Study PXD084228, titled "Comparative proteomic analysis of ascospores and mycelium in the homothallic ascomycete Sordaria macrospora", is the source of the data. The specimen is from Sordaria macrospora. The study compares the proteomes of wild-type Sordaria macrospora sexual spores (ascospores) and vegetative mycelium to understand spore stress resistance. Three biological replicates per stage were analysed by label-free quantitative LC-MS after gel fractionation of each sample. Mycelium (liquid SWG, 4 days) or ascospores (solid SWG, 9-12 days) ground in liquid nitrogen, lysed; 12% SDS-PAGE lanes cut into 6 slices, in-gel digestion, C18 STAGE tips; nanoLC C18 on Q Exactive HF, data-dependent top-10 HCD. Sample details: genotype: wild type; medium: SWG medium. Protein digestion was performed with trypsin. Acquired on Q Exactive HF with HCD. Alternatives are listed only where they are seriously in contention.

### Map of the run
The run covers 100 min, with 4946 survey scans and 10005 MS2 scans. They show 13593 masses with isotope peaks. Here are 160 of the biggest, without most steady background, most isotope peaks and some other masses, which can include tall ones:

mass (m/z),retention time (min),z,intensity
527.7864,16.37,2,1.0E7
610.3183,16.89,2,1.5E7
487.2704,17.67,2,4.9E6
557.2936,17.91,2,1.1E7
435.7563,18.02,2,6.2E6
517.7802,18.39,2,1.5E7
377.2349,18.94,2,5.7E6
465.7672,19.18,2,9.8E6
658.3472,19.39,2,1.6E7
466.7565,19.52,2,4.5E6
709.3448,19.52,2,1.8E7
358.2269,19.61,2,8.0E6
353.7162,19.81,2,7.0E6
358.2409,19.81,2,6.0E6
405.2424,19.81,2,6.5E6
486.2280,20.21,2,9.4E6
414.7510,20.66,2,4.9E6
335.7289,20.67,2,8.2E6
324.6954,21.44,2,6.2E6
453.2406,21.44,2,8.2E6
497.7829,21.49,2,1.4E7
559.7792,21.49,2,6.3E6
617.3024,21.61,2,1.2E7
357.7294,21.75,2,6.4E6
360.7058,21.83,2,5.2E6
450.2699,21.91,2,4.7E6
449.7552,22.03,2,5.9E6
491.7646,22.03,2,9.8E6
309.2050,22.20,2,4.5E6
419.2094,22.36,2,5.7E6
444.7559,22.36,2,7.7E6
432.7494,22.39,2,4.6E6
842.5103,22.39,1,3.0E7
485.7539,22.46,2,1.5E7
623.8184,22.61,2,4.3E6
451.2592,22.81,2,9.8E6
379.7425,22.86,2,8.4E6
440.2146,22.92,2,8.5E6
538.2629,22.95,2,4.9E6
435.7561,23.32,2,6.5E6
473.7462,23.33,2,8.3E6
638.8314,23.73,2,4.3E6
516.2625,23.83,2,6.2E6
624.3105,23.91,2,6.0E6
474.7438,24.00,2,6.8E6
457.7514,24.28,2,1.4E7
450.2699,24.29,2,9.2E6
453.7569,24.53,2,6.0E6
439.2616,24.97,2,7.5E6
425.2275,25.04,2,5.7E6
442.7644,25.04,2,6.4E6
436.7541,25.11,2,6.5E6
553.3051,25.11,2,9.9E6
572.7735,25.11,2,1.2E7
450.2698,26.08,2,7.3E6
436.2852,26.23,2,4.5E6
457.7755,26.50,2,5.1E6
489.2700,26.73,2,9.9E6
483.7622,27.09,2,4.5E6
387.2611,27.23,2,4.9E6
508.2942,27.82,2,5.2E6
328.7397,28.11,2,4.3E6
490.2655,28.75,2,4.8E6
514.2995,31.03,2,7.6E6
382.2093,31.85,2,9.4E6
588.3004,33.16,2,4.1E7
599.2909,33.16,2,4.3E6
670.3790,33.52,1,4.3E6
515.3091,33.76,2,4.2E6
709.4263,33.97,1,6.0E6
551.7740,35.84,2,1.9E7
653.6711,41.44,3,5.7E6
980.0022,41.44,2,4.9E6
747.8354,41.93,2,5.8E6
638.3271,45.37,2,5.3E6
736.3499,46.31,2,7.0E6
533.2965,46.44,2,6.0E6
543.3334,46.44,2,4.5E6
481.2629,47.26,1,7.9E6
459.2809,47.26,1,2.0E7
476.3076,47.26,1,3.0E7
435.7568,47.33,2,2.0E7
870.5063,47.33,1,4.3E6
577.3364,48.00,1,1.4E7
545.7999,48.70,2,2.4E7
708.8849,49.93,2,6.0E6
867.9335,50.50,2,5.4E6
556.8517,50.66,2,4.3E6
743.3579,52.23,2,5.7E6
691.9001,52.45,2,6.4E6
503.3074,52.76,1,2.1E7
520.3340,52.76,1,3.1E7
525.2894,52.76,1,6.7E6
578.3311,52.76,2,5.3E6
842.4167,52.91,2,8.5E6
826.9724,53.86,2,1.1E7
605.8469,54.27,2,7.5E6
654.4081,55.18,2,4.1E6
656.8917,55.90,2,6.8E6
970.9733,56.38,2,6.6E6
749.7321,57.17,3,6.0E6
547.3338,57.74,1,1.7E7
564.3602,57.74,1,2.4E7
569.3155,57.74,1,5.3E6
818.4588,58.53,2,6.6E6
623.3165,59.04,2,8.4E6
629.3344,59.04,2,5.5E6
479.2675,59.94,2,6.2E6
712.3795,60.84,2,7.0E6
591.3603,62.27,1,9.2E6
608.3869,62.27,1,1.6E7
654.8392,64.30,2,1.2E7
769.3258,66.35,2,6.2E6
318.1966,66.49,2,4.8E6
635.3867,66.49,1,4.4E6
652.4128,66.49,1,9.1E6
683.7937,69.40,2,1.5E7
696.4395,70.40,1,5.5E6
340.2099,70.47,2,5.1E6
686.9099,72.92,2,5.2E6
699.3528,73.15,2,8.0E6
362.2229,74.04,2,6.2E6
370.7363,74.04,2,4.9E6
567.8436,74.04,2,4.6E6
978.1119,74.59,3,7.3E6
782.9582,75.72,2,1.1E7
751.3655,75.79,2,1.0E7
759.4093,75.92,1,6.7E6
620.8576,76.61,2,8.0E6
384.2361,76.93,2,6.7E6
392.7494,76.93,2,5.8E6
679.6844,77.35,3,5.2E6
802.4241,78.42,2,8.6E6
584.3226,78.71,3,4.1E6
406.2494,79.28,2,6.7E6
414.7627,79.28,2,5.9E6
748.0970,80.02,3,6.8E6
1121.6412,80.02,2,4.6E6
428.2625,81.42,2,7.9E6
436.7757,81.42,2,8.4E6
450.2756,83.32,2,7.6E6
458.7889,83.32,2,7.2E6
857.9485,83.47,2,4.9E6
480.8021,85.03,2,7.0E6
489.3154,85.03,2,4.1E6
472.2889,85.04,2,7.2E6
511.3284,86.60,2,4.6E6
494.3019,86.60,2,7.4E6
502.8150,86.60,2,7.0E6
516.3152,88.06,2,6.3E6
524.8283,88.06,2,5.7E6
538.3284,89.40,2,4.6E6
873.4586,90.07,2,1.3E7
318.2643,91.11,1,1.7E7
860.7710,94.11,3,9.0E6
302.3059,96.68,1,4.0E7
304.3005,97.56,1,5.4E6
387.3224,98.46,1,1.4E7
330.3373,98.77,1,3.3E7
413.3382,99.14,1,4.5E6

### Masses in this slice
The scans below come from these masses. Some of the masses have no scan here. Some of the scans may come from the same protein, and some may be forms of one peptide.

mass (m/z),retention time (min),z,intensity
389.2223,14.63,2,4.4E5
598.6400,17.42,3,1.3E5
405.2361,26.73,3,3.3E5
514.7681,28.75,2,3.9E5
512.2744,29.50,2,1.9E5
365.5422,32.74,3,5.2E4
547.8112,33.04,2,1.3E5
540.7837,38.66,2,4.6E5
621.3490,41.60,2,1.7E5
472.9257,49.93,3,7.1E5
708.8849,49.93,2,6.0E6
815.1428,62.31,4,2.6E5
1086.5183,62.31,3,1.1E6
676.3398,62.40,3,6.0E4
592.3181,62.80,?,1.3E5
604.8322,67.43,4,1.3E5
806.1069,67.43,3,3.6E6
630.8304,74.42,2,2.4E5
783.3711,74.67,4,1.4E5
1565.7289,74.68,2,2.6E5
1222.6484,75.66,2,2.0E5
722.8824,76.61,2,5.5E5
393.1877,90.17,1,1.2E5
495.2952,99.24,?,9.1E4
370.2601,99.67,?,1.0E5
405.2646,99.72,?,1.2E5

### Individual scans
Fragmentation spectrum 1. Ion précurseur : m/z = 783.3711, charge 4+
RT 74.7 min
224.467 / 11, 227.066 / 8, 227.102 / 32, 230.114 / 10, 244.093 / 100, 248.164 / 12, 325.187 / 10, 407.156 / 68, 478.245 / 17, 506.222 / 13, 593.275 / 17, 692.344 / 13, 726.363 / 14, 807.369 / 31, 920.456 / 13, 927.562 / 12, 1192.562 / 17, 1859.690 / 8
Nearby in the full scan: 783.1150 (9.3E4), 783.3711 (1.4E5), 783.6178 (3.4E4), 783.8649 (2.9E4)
Best match: DQYVPEISALDFTQNSESGQLDVDTETK isolated at M+1 - probable, 85%; else something unlisted - unlikely, 15%
Protein: 40S ribosomal protein S17 (SMACR_07374, A0A8S8ZJZ2)
Identified fragments: 227.066 (b2-NH3) | 227.102 (internal PE) | 230.114 (internal TQ) | 244.093 (b2) | 248.164 (y2) | 407.156 (b3) | 478.245 (y4) | 506.222 (b4) | 593.275 (y5) | 692.344 (y6) | 807.369 (y7) | 920.456 (y8) | 1192.562 (y11)

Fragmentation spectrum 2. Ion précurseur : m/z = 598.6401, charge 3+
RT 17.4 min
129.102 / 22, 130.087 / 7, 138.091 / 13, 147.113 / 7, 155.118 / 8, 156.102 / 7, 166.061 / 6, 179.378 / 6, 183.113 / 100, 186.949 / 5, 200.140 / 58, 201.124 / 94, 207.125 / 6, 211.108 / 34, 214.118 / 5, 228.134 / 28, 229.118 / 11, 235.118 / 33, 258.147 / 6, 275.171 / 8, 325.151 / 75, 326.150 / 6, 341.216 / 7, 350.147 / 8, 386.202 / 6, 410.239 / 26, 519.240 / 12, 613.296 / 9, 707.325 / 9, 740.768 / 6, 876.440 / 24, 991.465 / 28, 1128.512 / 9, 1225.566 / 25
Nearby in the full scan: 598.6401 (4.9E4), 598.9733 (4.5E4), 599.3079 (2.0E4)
Best match: EVNILPHDTQKDEQK - confident, 99%
Protein: Conidiation-specific protein 6 (SMACR_05208, A0A8S8ZSI3)
Identified fragments: 129.102 (y1-H2O) | 130.087 (y1-NH3) | 138.091 (y2^2) | 147.113 (y1) | 200.140 (internal NI-CO) | 201.124 (a2) | 207.125 (internal PH-CO) | 211.108 (b2-H2O) | 214.118 (internal VN) | 228.134 (internal NI) | 229.118 (b2) | 235.118 (internal PH) | 258.147 (y2-NH3) | 275.171 (y2) | 325.151 (b3-H2O) | 341.216 (internal NIL) | 350.147 (internal PHD) | 386.202 (y3-H2O) | 519.240 (y4) | 613.296 (y10^2) | 876.440 (y7) | 991.465 (y8) | 1128.512 (y9) | 1225.566 (y10)

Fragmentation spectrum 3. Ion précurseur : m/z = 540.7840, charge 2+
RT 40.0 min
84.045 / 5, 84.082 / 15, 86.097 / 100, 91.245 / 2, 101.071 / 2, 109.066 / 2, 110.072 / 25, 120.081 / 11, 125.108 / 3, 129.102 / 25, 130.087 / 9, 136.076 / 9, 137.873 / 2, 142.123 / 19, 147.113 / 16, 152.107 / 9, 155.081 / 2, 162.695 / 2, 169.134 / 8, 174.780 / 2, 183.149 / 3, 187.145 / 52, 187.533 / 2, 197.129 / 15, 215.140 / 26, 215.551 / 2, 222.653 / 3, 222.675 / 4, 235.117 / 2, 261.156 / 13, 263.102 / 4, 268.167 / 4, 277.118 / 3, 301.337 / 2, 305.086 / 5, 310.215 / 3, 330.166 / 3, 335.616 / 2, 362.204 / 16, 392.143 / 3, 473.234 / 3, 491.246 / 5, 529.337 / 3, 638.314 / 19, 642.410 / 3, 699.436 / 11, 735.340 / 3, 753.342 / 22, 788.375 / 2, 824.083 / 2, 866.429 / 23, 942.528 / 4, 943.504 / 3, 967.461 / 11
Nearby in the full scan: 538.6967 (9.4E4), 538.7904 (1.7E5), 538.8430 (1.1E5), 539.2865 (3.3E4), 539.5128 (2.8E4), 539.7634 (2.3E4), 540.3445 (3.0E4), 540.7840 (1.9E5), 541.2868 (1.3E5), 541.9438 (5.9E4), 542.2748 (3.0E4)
Best match: LTLDFETNK - confident, 99%
Protein: 40S ribosomal protein S17 (SMACR_07374, A0A8S8ZJZ2)
Identified fragments: 84.045 (imm(E-H2O)) | 84.082 (imm(K-NH3)) | 86.097 (imm(L/I)) | 120.081 (imm(F)) | 129.102 (y1-H2O) | 130.087 (y1-NH3) | 147.113 (y1) | 187.145 (a2) | 197.129 (b2-H2O) | 215.140 (b2) | 261.156 (y2) | 263.102 (internal DF) | 277.118 (internal FE) | 310.215 (b3-H2O) | 330.166 (internal TLD) | 362.204 (y3) | 392.143 (internal DFE) | 473.234 (y4-H2O) | 491.246 (y4) | 638.314 (y5) | 735.340 (y6-H2O) | 753.342 (y6) | 866.429 (y7) | 967.461 (y8)

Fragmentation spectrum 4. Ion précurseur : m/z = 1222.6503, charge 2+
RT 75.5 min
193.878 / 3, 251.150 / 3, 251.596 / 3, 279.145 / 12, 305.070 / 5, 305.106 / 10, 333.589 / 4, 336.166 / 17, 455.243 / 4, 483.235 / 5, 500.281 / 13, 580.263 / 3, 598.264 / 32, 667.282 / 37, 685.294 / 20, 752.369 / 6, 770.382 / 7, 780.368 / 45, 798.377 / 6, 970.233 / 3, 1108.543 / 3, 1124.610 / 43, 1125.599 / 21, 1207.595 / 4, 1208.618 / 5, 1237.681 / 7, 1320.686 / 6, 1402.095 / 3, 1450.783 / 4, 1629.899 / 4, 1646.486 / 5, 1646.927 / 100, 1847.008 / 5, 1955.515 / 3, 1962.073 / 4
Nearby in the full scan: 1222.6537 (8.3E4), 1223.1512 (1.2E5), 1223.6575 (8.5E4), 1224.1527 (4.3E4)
Best match: (fo)-HLGFDSIPVNVIPVTQAQPVER - probable, 90%
Protein: 40S ribosomal protein S17 (SMACR_07374, A0A8S8ZJZ2)
Identified fragments: 251.150 (a2) | 279.145 (b2) | 336.166 (b3) | 455.243 (a4) | 483.235 (b4) | 500.281 (y4) | 598.264 (b5) | 667.282 (b6-H2O) | 685.294 (b6) | 770.382 (a7) | 780.368 (b7-H2O) | 798.377 (b7) | 1108.543 (b10) | 1124.610 (y10) | 1207.595 (b11) | 1237.681 (y11) | 1320.686 (b12) | 1450.783 (y13) | 1629.899 (y15-NH3) | 1646.927 (y15) | 1847.008 (y17) | 1962.073 (y18)

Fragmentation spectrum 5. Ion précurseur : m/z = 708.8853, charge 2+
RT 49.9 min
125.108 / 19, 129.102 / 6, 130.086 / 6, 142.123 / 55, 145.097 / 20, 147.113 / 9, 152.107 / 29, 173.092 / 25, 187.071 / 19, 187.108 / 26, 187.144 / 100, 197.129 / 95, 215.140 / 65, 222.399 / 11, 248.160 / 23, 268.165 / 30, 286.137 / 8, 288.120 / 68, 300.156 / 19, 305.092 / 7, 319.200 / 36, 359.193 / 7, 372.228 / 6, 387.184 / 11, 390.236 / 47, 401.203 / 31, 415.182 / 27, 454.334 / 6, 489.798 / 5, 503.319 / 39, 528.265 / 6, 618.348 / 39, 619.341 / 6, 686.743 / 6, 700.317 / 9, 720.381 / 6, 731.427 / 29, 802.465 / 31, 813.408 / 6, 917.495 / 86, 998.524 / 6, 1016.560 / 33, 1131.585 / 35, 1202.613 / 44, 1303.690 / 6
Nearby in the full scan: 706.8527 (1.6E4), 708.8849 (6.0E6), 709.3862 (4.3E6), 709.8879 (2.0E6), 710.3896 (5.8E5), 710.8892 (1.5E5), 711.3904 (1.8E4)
Best match: LTADVDALDIAATK - confident, 99%
Protein: Large ribosomal subunit protein uL23 N-terminal domain-containing protein (SMACR_07091, A0A8S8ZJ41)
Identified fragments: 129.102 (y1-H2O) | 130.086 (y1-NH3) | 145.097 (internal TA-CO) | 147.113 (y1) | 173.092 (internal TA) | 187.071 (internal AD) | 187.144 (a2) | 197.129 (b2-H2O) | 215.140 (b2) | 248.160 (y2) | 268.165 (b3-H2O) | 286.137 (internal ADV) | 288.120 (internal TAD) | 300.156 (internal DAL) | 319.200 (y3) | 372.228 (y4-H2O) | 390.236 (y4) | 401.203 (b4) | 415.182 (internal DALD) | 503.319 (y5) | 618.348 (y6) | 731.427 (y7) | 802.465 (y8) | 917.495 (y9) | 1016.560 (y10) | 1131.585 (y11) | 1202.613 (y12) | 1303.690 (y13)

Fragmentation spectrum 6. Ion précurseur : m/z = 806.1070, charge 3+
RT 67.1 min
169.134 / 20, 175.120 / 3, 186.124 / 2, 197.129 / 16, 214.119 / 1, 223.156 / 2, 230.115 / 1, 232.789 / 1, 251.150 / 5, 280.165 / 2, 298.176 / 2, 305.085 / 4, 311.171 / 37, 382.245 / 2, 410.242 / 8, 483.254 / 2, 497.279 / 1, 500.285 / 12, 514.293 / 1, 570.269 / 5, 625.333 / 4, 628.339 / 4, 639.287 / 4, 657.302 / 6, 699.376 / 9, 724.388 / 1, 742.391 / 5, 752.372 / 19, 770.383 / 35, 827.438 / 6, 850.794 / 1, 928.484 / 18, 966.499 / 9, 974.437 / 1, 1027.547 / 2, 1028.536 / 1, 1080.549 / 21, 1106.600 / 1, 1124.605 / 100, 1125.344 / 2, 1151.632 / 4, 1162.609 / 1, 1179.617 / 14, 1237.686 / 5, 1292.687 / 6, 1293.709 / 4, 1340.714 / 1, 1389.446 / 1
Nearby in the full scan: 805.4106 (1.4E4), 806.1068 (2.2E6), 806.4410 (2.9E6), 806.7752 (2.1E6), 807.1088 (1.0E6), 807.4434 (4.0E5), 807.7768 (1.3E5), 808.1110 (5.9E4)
Compared with scan 4, this peptide measures about 27.99 Da lighter. The peaks in common include scan 4's y4, y10 and y11. Shifted by that mass: that scan's b2 to 251.150, b5 to 570.269, b6 to 657.302, b7 to 770.383, b10 to 1080.549.
Best match: HLGFDSIPVNVIPVTQAQPVER - confident, 99%
Protein: 40S ribosomal protein S17 (SMACR_07374, A0A8S8ZJZ2)
Identified fragments: 169.134 (internal PV-CO) | 175.120 (y1) | 186.124 (internal VN-CO) | 197.129 (internal PV) | 214.119 (internal VN) | 223.156 (a2) | 230.115 (internal TQ) | 251.150 (b2) | 280.165 (internal SIP-H2O) | 298.176 (internal SIP) | 311.171 (internal PVN) | 410.242 (internal PVNV) | 483.254 (y4-NH3) | 500.285 (y4) | 570.269 (b5) | 625.333 (internal PVTQAQ) | 628.339 (y5) | 639.287 (b6-H2O) | 657.302 (b6) | 699.376 (y6) | 742.391 (a7) | 752.372 (b7-H2O) | 770.383 (b7) | 827.438 (y7) | 928.484 (y8) | 966.499 (b9) | 1027.547 (y9) | 1080.549 (b10) | 1106.600 (y10-H2O) | 1124.605 (y10) | 1162.609 (b11-NH3) | 1179.617 (b11) | 1237.686 (y11) | 1292.687 (b12)

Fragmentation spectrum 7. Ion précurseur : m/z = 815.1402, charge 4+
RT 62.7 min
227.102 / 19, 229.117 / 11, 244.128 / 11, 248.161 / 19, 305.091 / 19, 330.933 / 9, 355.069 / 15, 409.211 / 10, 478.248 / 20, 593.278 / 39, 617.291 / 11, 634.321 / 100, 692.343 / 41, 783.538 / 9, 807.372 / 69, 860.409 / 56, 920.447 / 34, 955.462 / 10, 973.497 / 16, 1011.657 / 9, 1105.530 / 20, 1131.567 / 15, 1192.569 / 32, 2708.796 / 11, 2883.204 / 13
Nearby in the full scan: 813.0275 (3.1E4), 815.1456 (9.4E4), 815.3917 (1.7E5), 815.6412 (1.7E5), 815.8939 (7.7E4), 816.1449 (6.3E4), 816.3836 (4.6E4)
Best match: KDQYVPEISALDFTQNSESGQLDVDTETK - probable, 90%
Protein: 40S ribosomal protein S17 (SMACR_07374, A0A8S8ZJZ2)
Identified fragments: 227.102 (b2-NH3) | 229.117 (internal LD) | 244.128 (b2) | 248.161 (y2) | 478.248 (y4) | 593.278 (y5) | 617.291 (b5-NH3) | 634.321 (b5) | 692.343 (y6) | 807.372 (y7) | 860.409 (b7) | 920.447 (y8) | 973.497 (b8) | 1105.530 (y10) | 1131.567 (b10) | 1192.569 (y11)

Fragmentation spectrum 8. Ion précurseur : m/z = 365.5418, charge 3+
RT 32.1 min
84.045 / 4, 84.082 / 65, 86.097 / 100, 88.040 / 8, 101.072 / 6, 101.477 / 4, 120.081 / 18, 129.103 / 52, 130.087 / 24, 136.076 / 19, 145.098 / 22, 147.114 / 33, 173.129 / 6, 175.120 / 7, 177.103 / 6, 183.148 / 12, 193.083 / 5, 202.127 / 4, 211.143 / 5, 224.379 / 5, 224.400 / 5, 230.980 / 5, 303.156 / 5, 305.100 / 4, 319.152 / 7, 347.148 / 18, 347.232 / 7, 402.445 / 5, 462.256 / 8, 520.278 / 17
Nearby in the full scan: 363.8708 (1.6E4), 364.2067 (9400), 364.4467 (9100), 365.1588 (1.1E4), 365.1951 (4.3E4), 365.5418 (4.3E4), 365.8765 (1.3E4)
Best match: KLYDIDTVK - confident, 98%
Protein: Large ribosomal subunit protein uL23 N-terminal domain-containing protein (SMACR_07091, A0A8S8ZJ41)
Identified fragments: 84.082 (imm(K-NH3)) | 86.097 (imm(L/I)) | 88.040 (imm(D)) | 129.103 (y1-H2O) | 130.087 (y1-NH3) | 136.076 (imm(Y)) | 147.114 (y1) | 347.232 (y3) | 462.256 (y4) | 520.278 (b4)

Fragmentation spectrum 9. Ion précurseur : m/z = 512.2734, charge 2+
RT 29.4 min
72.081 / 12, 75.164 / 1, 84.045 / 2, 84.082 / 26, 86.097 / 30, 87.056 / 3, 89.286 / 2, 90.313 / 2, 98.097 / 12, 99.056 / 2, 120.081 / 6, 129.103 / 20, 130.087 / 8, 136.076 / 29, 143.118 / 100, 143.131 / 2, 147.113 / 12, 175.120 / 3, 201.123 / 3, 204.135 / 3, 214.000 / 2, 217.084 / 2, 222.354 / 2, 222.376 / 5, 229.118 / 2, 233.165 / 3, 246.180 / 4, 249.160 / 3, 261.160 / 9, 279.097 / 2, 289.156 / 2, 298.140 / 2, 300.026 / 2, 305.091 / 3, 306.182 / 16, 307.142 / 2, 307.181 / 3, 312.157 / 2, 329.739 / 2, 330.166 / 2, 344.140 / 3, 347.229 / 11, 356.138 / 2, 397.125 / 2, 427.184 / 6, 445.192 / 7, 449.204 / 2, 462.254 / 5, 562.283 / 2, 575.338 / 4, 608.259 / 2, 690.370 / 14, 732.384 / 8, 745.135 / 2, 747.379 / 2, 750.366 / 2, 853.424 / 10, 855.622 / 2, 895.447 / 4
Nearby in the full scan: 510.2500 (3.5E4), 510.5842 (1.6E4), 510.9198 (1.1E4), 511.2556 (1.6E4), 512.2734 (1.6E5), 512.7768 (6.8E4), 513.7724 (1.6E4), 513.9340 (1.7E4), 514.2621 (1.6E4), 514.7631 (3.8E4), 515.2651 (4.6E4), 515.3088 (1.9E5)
Against scan 8, the neutral mass is about 71.07 Da lighter. Recurring here: that scan's y1, y3 and y4. Shifted by that mass: scan 8's b4 to 449.204 (b3 here).
Best match: (cam)-LYDIDTVK - likely, 75%; else something unlisted - unlikely, 25%
Protein: Large ribosomal subunit protein uL23 N-terminal domain-containing protein (SMACR_07091, A0A8S8ZJ41), if the peptide is right
Identified fragments: 72.081 (imm(V)) | 84.082 (imm(K-NH3)) | 86.097 (imm(L/I)) | 129.103 (y1-H2O) | 130.087 (y1-NH3) | 136.076 (imm(Y)) | 143.118 (a1) | 147.113 (y1) | 201.123 (internal TV) | 229.118 (internal DI) | 246.180 (y2) | 279.097 (internal YD) | 306.182 (a2) | 312.157 (internal IDT-H2O) | 330.166 (internal IDT) | 347.229 (y3) | 445.192 (internal DIDT) | 449.204 (b3) | 462.254 (y4) | 562.283 (b4) | 575.338 (y5) | 690.370 (y6) | 853.424 (y7)

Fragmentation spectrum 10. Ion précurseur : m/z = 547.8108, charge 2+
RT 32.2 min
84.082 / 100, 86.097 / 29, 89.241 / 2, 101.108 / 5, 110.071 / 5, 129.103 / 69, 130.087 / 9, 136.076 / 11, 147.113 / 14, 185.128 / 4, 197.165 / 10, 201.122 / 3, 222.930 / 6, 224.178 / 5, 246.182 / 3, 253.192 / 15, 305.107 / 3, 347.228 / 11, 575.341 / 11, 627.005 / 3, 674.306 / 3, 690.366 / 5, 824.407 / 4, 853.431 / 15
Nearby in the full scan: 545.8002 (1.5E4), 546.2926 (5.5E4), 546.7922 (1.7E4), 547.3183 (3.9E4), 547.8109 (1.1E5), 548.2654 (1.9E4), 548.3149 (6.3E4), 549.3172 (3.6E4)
Best match: KLYDIDTVK - confident, 99%
Protein: Large ribosomal subunit protein uL23 N-terminal domain-containing protein (SMACR_07091, A0A8S8ZJ41)
Identified fragments: 84.082 (imm(K-NH3)) | 86.097 (imm(L/I)) | 101.108 (a1) | 129.103 (y1-H2O) | 130.087 (y1-NH3) | 136.076 (imm(Y)) | 147.113 (y1) | 224.178 (b2-H2O) | 246.182 (y2) | 347.228 (y3) | 575.341 (y5) | 690.366 (y6) | 853.431 (y7)

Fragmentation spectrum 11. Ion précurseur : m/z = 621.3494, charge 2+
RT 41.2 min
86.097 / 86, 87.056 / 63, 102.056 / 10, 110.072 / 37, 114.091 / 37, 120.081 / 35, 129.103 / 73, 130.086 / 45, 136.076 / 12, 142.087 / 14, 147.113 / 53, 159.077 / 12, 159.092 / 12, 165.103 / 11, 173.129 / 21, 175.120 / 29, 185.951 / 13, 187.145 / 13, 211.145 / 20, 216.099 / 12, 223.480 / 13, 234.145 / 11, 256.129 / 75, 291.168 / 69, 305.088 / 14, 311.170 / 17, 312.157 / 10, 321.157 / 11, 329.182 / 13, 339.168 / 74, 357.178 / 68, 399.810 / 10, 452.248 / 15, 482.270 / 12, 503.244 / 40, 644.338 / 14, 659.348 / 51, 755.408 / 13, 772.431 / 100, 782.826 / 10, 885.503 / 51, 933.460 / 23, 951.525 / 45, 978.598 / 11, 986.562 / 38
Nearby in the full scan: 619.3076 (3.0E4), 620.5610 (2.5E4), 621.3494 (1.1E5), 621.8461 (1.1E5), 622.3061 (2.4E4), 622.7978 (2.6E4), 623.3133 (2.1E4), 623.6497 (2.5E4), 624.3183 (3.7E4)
Best match: (fo)-INTLIRPDGSK - probable, 90%
Protein: Large ribosomal subunit protein uL23 N-terminal domain-containing protein (SMACR_07091, A0A8S8ZJ41)
Identified fragments: 86.097 (imm(L/I)) | 87.056 (imm(N)) | 114.091 (a1) | 129.103 (y1-H2O) | 130.086 (y1-NH3) | 142.087 (b1) | 147.113 (y1) | 216.099 (internal NT) | 234.145 (y2) | 256.129 (b2) | 291.168 (y3) | 329.182 (a3) | 339.168 (b3-H2O) | 357.178 (b3) | 452.248 (b4-H2O) | 482.270 (internal IRPD) | 503.244 (y5) | 659.348 (y6) | 755.408 (y7-NH3) | 772.431 (y7) | 951.525 (b8) | 986.562 (y9)

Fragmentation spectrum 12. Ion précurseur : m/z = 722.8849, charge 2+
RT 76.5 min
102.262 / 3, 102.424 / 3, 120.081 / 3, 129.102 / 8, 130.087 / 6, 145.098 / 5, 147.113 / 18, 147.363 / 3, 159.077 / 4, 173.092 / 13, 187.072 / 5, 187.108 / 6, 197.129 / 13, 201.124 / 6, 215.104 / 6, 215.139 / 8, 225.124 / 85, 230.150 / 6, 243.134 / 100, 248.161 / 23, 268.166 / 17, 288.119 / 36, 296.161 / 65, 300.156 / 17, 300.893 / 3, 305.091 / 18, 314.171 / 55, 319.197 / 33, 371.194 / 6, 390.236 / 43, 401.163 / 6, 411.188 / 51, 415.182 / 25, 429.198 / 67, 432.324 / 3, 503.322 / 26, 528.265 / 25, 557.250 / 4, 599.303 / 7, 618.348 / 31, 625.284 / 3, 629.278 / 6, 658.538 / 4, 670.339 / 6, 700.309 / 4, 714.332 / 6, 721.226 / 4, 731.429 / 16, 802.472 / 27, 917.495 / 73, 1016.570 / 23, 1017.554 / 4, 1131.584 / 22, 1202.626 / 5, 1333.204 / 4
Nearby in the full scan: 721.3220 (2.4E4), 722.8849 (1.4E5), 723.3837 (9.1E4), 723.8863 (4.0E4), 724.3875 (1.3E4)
Relative to scan 5, this peptide measures about 28.00 Da heavier. The peaks in common include scan 5's y5, y6, y7, y8, y9, y10, y11 and y12. Moved by the same mass: that scan's b2 to 243.134, b4 to 429.198.
Best match: (fo)-LTADVDALDIAATK - probable, 90%
Protein: Large ribosomal subunit protein uL23 N-terminal domain-containing protein (SMACR_07091, A0A8S8ZJ41)
Identified fragments: 129.102 (y1-H2O) | 130.087 (y1-NH3) | 145.098 (internal TA-CO) | 147.113 (y1) | 159.077 (internal AD-CO) | 173.092 (internal TA) | 187.072 (internal AD) | 187.108 (internal DV-CO) | 215.104 (internal DV) | 215.139 (a2) | 225.124 (b2-H2O) | 230.150 (y2-H2O) | 243.134 (b2) | 248.161 (y2) | 288.119 (internal TAD) | 296.161 (b3-H2O) | 300.156 (internal DAL) | 314.171 (b3) | 319.197 (y3) | 371.194 (internal DIAA) | 390.236 (y4) | 411.188 (b4-H2O) | 415.182 (internal DALD) | 429.198 (b4) | 503.322 (y5) | 528.265 (b5) | 618.348 (y6) | 625.284 (b6-H2O) | 714.332 (b7) | 731.429 (y7) | 802.472 (y8) | 917.495 (y9) | 1016.570 (y10) | 1131.584 (y11) | 1202.626 (y12)

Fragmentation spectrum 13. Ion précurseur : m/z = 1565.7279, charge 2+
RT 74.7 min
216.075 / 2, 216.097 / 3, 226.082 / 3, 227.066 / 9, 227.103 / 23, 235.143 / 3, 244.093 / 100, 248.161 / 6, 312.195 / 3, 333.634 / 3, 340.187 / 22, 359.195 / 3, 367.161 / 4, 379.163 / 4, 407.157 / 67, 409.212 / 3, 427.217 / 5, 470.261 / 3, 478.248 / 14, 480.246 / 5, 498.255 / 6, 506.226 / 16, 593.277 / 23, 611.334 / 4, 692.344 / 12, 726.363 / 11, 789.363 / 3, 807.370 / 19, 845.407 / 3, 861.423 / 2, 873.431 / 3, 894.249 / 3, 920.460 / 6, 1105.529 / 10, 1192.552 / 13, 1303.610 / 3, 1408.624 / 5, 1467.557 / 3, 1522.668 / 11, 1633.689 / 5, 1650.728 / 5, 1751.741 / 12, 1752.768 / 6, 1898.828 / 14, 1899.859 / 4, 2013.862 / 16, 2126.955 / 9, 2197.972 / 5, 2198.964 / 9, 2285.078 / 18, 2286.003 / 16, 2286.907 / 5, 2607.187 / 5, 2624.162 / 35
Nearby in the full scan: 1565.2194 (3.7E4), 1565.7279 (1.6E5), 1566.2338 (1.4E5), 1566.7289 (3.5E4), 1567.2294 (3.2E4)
Best match: DQYVPEISALDFTQNSESGQLDVDTETK isolated at M+1 - confident, 98%
Protein: 40S ribosomal protein S17 (SMACR_07374, A0A8S8ZJZ2)
Identified fragments: 216.097 (a2) | 226.082 (b2-H2O) | 227.066 (b2-NH3) | 227.103 (internal PE) | 244.093 (b2) | 248.161 (y2) | 340.187 (internal PEI) | 359.195 (y3-H2O) | 379.163 (a3) | 407.157 (b3) | 427.217 (internal PEIS) | 478.248 (y4) | 498.255 (internal PEISA) | 506.226 (b4) | 593.277 (y5) | 611.334 (internal PEISAL) | 692.344 (y6) | 789.363 (y7-H2O) | 807.370 (y7) | 845.407 (b7) | 920.460 (y8) | 1105.529 (y10) | 1192.552 (y11) | 1303.610 (y12-H2O) | 1408.624 (y13) | 1522.668 (y14) | 1633.689 (y15-NH3) | 1650.728 (y15) | 1898.828 (y17) | 2013.862 (y18) | 2126.955 (y19) | 2197.972 (y20) | 2198.964 (y20 isotope) | 2285.078 (y21) | 2607.187 (y24-NH3) | 2624.162 (y24)

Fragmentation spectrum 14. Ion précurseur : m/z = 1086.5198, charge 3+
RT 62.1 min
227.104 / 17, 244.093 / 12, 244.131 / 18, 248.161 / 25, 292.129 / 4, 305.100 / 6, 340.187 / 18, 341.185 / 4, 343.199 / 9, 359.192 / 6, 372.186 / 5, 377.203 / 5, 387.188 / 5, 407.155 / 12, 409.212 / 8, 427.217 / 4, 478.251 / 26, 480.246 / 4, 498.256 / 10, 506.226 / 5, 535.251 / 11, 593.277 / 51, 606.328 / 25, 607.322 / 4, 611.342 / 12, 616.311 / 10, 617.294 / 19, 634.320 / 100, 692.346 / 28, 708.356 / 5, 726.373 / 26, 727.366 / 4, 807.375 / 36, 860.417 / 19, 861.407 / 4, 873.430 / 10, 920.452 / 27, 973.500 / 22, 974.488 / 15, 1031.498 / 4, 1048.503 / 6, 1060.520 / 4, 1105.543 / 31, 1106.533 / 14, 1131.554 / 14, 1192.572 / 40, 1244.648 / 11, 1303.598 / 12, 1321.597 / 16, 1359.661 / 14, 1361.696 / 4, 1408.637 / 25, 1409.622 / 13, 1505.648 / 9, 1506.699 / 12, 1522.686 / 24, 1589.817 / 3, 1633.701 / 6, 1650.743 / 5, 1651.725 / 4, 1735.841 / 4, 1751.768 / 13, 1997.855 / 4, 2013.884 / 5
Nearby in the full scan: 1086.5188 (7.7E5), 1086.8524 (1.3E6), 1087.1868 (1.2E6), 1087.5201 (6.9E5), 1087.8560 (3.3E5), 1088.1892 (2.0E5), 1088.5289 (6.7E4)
Same neutral mass as scan 7, at another charge. The peaks in common include scan 7's y2, y4, y5, y6, y7, y8, y10 and y11.
Best match: KDQYVPEISALDFTQNSESGQLDVDTETK - confident, 99%
Protein: 40S ribosomal protein S17 (SMACR_07374, A0A8S8ZJZ2)
Identified fragments: 227.104 (b2-NH3) | 244.093 (internal DQ) | 244.131 (b2) | 248.161 (y2) | 292.129 (internal QY) | 340.187 (internal PEI) | 359.192 (y3-H2O) | 372.186 (b3) | 377.203 (y3) | 387.188 (internal SALD) | 407.155 (internal DQY) | 427.217 (internal PEIS) | 478.251 (y4) | 498.256 (internal PEISA) | 506.226 (internal DQYV) | 535.251 (b4) | 593.277 (y5) | 606.328 (a5) | 611.342 (internal PEISAL) | 616.311 (b5-H2O) | 617.294 (b5-NH3) | 634.320 (b5) | 692.346 (y6) | 807.375 (y7) | 860.417 (b7) | 920.452 (y8) | 973.500 (b8) | 1031.498 (y9-NH3) | 1048.503 (y9) | 1060.520 (b9) | 1105.543 (y10) | 1131.554 (b10) | 1192.572 (y11) | 1244.648 (b11) | 1303.598 (y12-H2O) | 1321.597 (y12) | 1359.661 (b12) | 1408.637 (y13) | 1505.648 (y14-NH3) | 1522.686 (y14) | 1633.701 (y15-NH3) | 1650.743 (y15) | 1735.841 (b15) | 1751.768 (y16) | 2013.884 (y18)

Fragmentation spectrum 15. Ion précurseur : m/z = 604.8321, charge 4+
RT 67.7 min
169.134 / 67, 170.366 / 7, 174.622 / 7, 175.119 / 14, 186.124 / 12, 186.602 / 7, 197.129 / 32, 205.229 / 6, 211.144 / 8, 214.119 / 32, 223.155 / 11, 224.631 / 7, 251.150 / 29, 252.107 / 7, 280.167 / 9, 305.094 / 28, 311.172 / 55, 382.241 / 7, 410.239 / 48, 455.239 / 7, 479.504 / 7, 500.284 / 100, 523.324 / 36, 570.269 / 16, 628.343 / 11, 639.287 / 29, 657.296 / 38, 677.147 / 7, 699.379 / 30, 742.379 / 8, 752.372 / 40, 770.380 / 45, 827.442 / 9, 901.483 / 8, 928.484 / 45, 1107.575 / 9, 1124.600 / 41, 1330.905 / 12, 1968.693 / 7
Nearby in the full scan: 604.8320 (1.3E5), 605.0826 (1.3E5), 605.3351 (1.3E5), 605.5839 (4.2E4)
The same neutral mass as scan 6, in a different charge state. Recurring here: that scan's b7, y1, y4, y5, y6, y7, y8 and y10.
Best match: HLGFDSIPVNVIPVTQAQPVER - confident, 99%
Protein: 40S ribosomal protein S17 (SMACR_07374, A0A8S8ZJZ2)
Identified fragments: 169.134 (internal PV-CO) | 175.119 (y1) | 186.124 (internal VN-CO) | 197.129 (internal PV) | 211.144 (internal IP) | 214.119 (internal VN) | 223.155 (a2) | 251.150 (b2) | 311.172 (internal PVN) | 410.239 (internal PVNV) | 455.239 (b4) | 500.284 (y4) | 523.324 (internal PVNVI) | 570.269 (b5) | 628.343 (y5) | 639.287 (b6-H2O) | 657.296 (b6) | 699.379 (y6) | 752.372 (b7-H2O) | 770.380 (b7) | 827.442 (y7) | 928.484 (y8) | 1107.575 (y10-NH3) | 1124.600 (y10)

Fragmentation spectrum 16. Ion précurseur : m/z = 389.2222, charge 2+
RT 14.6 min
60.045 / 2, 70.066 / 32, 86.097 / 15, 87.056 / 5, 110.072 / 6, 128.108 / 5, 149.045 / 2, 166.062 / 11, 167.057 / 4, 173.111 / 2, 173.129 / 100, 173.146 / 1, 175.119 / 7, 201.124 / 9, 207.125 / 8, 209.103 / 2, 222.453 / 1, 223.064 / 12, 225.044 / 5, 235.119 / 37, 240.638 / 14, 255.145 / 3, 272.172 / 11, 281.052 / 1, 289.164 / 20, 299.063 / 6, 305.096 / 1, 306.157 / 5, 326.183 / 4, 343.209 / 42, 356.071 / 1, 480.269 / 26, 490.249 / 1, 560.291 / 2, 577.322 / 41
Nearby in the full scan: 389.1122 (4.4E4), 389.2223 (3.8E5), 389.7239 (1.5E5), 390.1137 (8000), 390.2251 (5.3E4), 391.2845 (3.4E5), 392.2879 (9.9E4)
Best match: SIPHAPR - confident, 99%
Protein: Large ribosomal subunit protein uL23 N-terminal domain-containing protein (SMACR_07091, A0A8S8ZJ41)
Identified fragments: 60.045 (a1) | 70.066 (imm(P)) | 86.097 (imm(L/I)) | 110.072 (imm(H)) | 173.129 (a2) | 175.119 (y1) | 201.124 (b2) | 207.125 (internal PH-CO) | 209.103 (internal HA) | 235.119 (internal PH) | 240.638 (y4^2) | 255.145 (y2-NH3) | 272.172 (y2) | 289.164 (y5^2) | 306.157 (internal PHA) | 326.183 (y3-NH3) | 343.209 (y3) | 480.269 (y4) | 560.291 (y5-NH3) | 577.322 (y5)

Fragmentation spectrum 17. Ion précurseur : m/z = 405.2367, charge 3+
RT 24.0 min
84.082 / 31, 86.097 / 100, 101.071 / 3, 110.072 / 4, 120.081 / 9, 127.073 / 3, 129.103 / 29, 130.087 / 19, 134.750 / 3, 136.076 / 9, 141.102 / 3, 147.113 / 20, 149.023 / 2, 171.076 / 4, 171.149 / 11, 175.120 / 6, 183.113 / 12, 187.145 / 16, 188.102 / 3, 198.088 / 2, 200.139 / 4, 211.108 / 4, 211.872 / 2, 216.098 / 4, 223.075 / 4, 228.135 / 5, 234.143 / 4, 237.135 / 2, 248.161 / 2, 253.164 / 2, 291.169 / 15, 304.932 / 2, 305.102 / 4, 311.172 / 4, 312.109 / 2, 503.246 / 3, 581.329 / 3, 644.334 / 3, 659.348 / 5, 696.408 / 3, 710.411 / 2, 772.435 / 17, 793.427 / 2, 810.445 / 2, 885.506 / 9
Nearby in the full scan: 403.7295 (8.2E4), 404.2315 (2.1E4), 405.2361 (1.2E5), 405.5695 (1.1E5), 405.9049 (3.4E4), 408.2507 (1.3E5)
Against scan 11, the neutral mass is about 28.00 Da lighter. The peaks in common include scan 11's y1, y2, y3, y5, y6 and y7. Shifted by that mass: scan 11's b2 to 228.135.
Best match: INTLIRPDGSK - confident, 99%
Protein: Large ribosomal subunit protein uL23 N-terminal domain-containing protein (SMACR_07091, A0A8S8ZJ41)
Identified fragments: 84.082 (imm(K-NH3)) | 86.097 (imm(L/I)) | 129.103 (y1-H2O) | 130.087 (y1-NH3) | 147.113 (y1) | 188.102 (internal NT-CO) | 198.088 (internal NT-H2O) | 200.139 (a2) | 211.108 (b2-NH3) | 216.098 (internal NT) | 228.135 (b2) | 234.143 (y2) | 291.169 (y3) | 311.172 (b3-H2O) | 503.246 (y5) | 659.348 (y6) | 772.435 (y7) | 885.506 (y8)

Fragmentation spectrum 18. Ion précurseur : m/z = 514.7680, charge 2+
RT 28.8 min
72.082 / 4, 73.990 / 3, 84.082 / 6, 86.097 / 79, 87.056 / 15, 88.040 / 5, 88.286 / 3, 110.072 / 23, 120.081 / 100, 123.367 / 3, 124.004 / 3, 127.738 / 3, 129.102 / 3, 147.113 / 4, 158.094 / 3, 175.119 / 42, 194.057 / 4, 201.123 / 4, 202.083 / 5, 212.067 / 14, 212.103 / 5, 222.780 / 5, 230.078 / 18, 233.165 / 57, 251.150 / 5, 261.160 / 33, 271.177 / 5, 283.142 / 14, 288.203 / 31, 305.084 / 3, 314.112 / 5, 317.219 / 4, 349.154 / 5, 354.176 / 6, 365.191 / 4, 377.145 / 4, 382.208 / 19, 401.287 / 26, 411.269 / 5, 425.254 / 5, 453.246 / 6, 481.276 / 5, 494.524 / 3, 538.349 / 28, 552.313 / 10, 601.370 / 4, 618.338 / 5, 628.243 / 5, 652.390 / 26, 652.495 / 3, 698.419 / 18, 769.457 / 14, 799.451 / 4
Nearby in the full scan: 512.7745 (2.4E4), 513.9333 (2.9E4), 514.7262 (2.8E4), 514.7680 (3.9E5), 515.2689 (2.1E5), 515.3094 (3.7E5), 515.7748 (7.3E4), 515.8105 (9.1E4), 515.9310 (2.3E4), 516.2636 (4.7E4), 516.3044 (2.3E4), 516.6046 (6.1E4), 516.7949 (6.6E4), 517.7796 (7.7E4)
Best match: FDNHNILR - probable, 90%
Protein: F-box domain-containing protein (SMACR_07749, A0A8S8ZR21)
Identified fragments: 86.097 (imm(L/I)) | 87.056 (imm(N)) | 88.040 (imm(D)) | 110.072 (imm(H)) | 120.081 (imm(F)) | 158.094 (y1-NH3) | 175.119 (y1) | 202.083 (internal DN-CO) | 230.078 (internal DN) | 271.177 (y2-NH3) | 288.203 (y2) | 349.154 (a3) | 365.191 (internal HNI) | 377.145 (b3) | 401.287 (y3) | 628.243 (b5) | 652.390 (y5)
Another precursor seems to contribute: IFAPNAVVAK, 2+, precursor 515.31. Ions: 147.113 (y1) | 261.160 (b2) | 317.219 (y3) | 601.370 (y6) | 698.419 (y7) | 769.457 (y8)

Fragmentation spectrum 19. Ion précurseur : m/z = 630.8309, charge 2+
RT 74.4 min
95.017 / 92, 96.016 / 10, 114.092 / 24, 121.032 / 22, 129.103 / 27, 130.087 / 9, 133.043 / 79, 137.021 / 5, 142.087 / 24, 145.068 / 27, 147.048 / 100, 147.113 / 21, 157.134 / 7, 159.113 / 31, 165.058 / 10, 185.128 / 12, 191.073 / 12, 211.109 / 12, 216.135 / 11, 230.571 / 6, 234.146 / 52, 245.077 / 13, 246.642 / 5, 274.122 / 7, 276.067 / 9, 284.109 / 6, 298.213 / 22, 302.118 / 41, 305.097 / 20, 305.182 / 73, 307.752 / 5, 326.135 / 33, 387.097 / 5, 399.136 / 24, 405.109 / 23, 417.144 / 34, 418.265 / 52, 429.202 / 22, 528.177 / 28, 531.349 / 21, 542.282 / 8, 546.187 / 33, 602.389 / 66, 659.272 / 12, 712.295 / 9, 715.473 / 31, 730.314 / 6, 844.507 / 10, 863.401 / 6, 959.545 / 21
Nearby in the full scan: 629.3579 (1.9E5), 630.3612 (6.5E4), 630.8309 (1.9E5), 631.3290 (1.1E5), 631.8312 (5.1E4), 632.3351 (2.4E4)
Best match: (fo)-IC(cam)DEIAIIASK - probable, 90%
Protein: 40S ribosomal protein S17 (SMACR_07374, A0A8S8ZJZ2)
Identified fragments: 114.092 (a1) | 129.103 (y1-H2O) | 130.087 (y1-NH3) | 133.043 (imm(C(cam))) | 142.087 (b1) | 147.113 (y1) | 157.134 (internal IA-CO) | 185.128 (internal IA) | 216.135 (y2-H2O) | 234.146 (y2) | 245.077 (internal DE) | 274.122 (a2) | 276.067 (internal C(cam)D) | 284.109 (b2-H2O) | 298.213 (internal IAI) | 302.118 (b2) | 305.182 (y3) | 387.097 (internal C(cam)DE-H2O) | 399.136 (b3-H2O) | 405.109 (internal C(cam)DE) | 417.144 (b3) | 418.265 (y4) | 429.202 (internal DEIA) | 528.177 (b4-H2O) | 531.349 (y5) | 546.187 (b4) | 602.389 (y6) | 659.272 (b5) | 712.295 (b6-H2O) | 715.473 (y7) | 730.314 (b6) | 959.545 (y9)

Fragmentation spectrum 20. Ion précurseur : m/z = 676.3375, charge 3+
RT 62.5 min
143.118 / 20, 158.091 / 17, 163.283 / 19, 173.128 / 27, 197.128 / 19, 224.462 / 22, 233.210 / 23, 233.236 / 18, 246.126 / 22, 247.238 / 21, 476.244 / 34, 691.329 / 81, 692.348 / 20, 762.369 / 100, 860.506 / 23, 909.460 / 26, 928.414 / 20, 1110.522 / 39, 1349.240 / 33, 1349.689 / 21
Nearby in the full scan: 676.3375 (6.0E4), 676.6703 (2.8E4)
Best match: SSLTAALC(cam)LSNFASQTAER - probable, 90%
Protein: Actin-related protein 2/3 complex subunit 4 (SMACR_06801, A0A8S8ZJX5)
Identified fragments: 158.091 (y1-NH3) | 476.244 (y4) | 691.329 (y6) | 762.369 (y7) | 909.460 (y8) | 1110.522 (y10)

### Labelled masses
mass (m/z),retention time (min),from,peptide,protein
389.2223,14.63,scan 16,SIPHAPR,Large ribosomal subunit protein uL23 N-terminal domain-containing protein (A0A8S8ZJ41)
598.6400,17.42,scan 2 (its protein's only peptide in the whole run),EVNILPHDTQKDEQK,Conidiation-specific protein 6 (A0A8S8ZSI3) (rests on one peptide)
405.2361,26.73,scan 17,INTLIRPDGSK,Large ribosomal subunit protein uL23 N-terminal domain-containing protein (A0A8S8ZJ41)
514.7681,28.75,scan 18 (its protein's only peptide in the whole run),FDNHNILR,F-box domain-containing protein (A0A8S8ZR21) (rests on one peptide)
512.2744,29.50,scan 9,(cam)-LYDIDTVK (uncertain),"Large ribosomal subunit protein uL23 N-terminal domain-containing protein (A0A8S8ZJ41), if the peptide is right"
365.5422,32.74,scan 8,KLYDIDTVK,Large ribosomal subunit protein uL23 N-terminal domain-containing protein (A0A8S8ZJ41)
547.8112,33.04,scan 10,KLYDIDTVK,Large ribosomal subunit protein uL23 N-terminal domain-containing protein (A0A8S8ZJ41)
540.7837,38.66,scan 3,LTLDFETNK,40S ribosomal protein S17 (A0A8S8ZJZ2)
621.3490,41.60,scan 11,(fo)-INTLIRPDGSK,Large ribosomal subunit protein uL23 N-terminal domain-containing protein (A0A8S8ZJ41)
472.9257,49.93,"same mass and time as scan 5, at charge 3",LTADVDALDIAATK,Large ribosomal subunit protein uL23 N-terminal domain-containing protein (A0A8S8ZJ41)
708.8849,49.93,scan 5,LTADVDALDIAATK,Large ribosomal subunit protein uL23 N-terminal domain-containing protein (A0A8S8ZJ41)
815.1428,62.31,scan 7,KDQYVPEISALDFTQNSESGQLDVDTETK,40S ribosomal protein S17 (A0A8S8ZJZ2)
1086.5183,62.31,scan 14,KDQYVPEISALDFTQNSESGQLDVDTETK,40S ribosomal protein S17 (A0A8S8ZJZ2)
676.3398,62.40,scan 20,SSLTAALC(cam)LSNFASQTAER,Actin-related protein 2/3 complex subunit 4 (A0A8S8ZJX5)
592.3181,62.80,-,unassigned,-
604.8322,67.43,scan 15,HLGFDSIPVNVIPVTQAQPVER,40S ribosomal protein S17 (A0A8S8ZJZ2)
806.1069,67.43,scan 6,HLGFDSIPVNVIPVTQAQPVER,40S ribosomal protein S17 (A0A8S8ZJZ2)
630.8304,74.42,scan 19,(fo)-IC(cam)DEIAIIASK,40S ribosomal protein S17 (A0A8S8ZJZ2)
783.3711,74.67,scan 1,DQYVPEISALDFTQNSESGQLDVDTETK isolated at M+1,40S ribosomal protein S17 (A0A8S8ZJZ2)
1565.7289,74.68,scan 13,DQYVPEISALDFTQNSESGQLDVDTETK isolated at M+1,40S ribosomal protein S17 (A0A8S8ZJZ2)
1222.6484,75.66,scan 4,(fo)-HLGFDSIPVNVIPVTQAQPVER,40S ribosomal protein S17 (A0A8S8ZJZ2)
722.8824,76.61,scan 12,(fo)-LTADVDALDIAATK,Large ribosomal subunit protein uL23 N-terminal domain-containing protein (A0A8S8ZJ41)
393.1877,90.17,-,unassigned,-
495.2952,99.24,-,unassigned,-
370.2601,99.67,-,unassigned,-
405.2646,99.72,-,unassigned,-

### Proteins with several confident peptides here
- Scans 1, 3, 4, 6, 7, 13, 14, 15 and 19: 5 peptides of 40S ribosomal protein S17 (SMACR_07374, A0A8S8ZJZ2). These scans cover residues 24-32, 34-44, 81-109 and 114-135 of its 147 residues.
- Scans 5, 8, 10, 11, 12, 16 and 17: 4 peptides of Large ribosomal subunit protein uL23 N-terminal domain-containing protein (SMACR_07091, A0A8S8ZJ41). These scans cover residues 63-69, 114-133 and 139-152 of its 156 residues. Scan 9 may belong here too.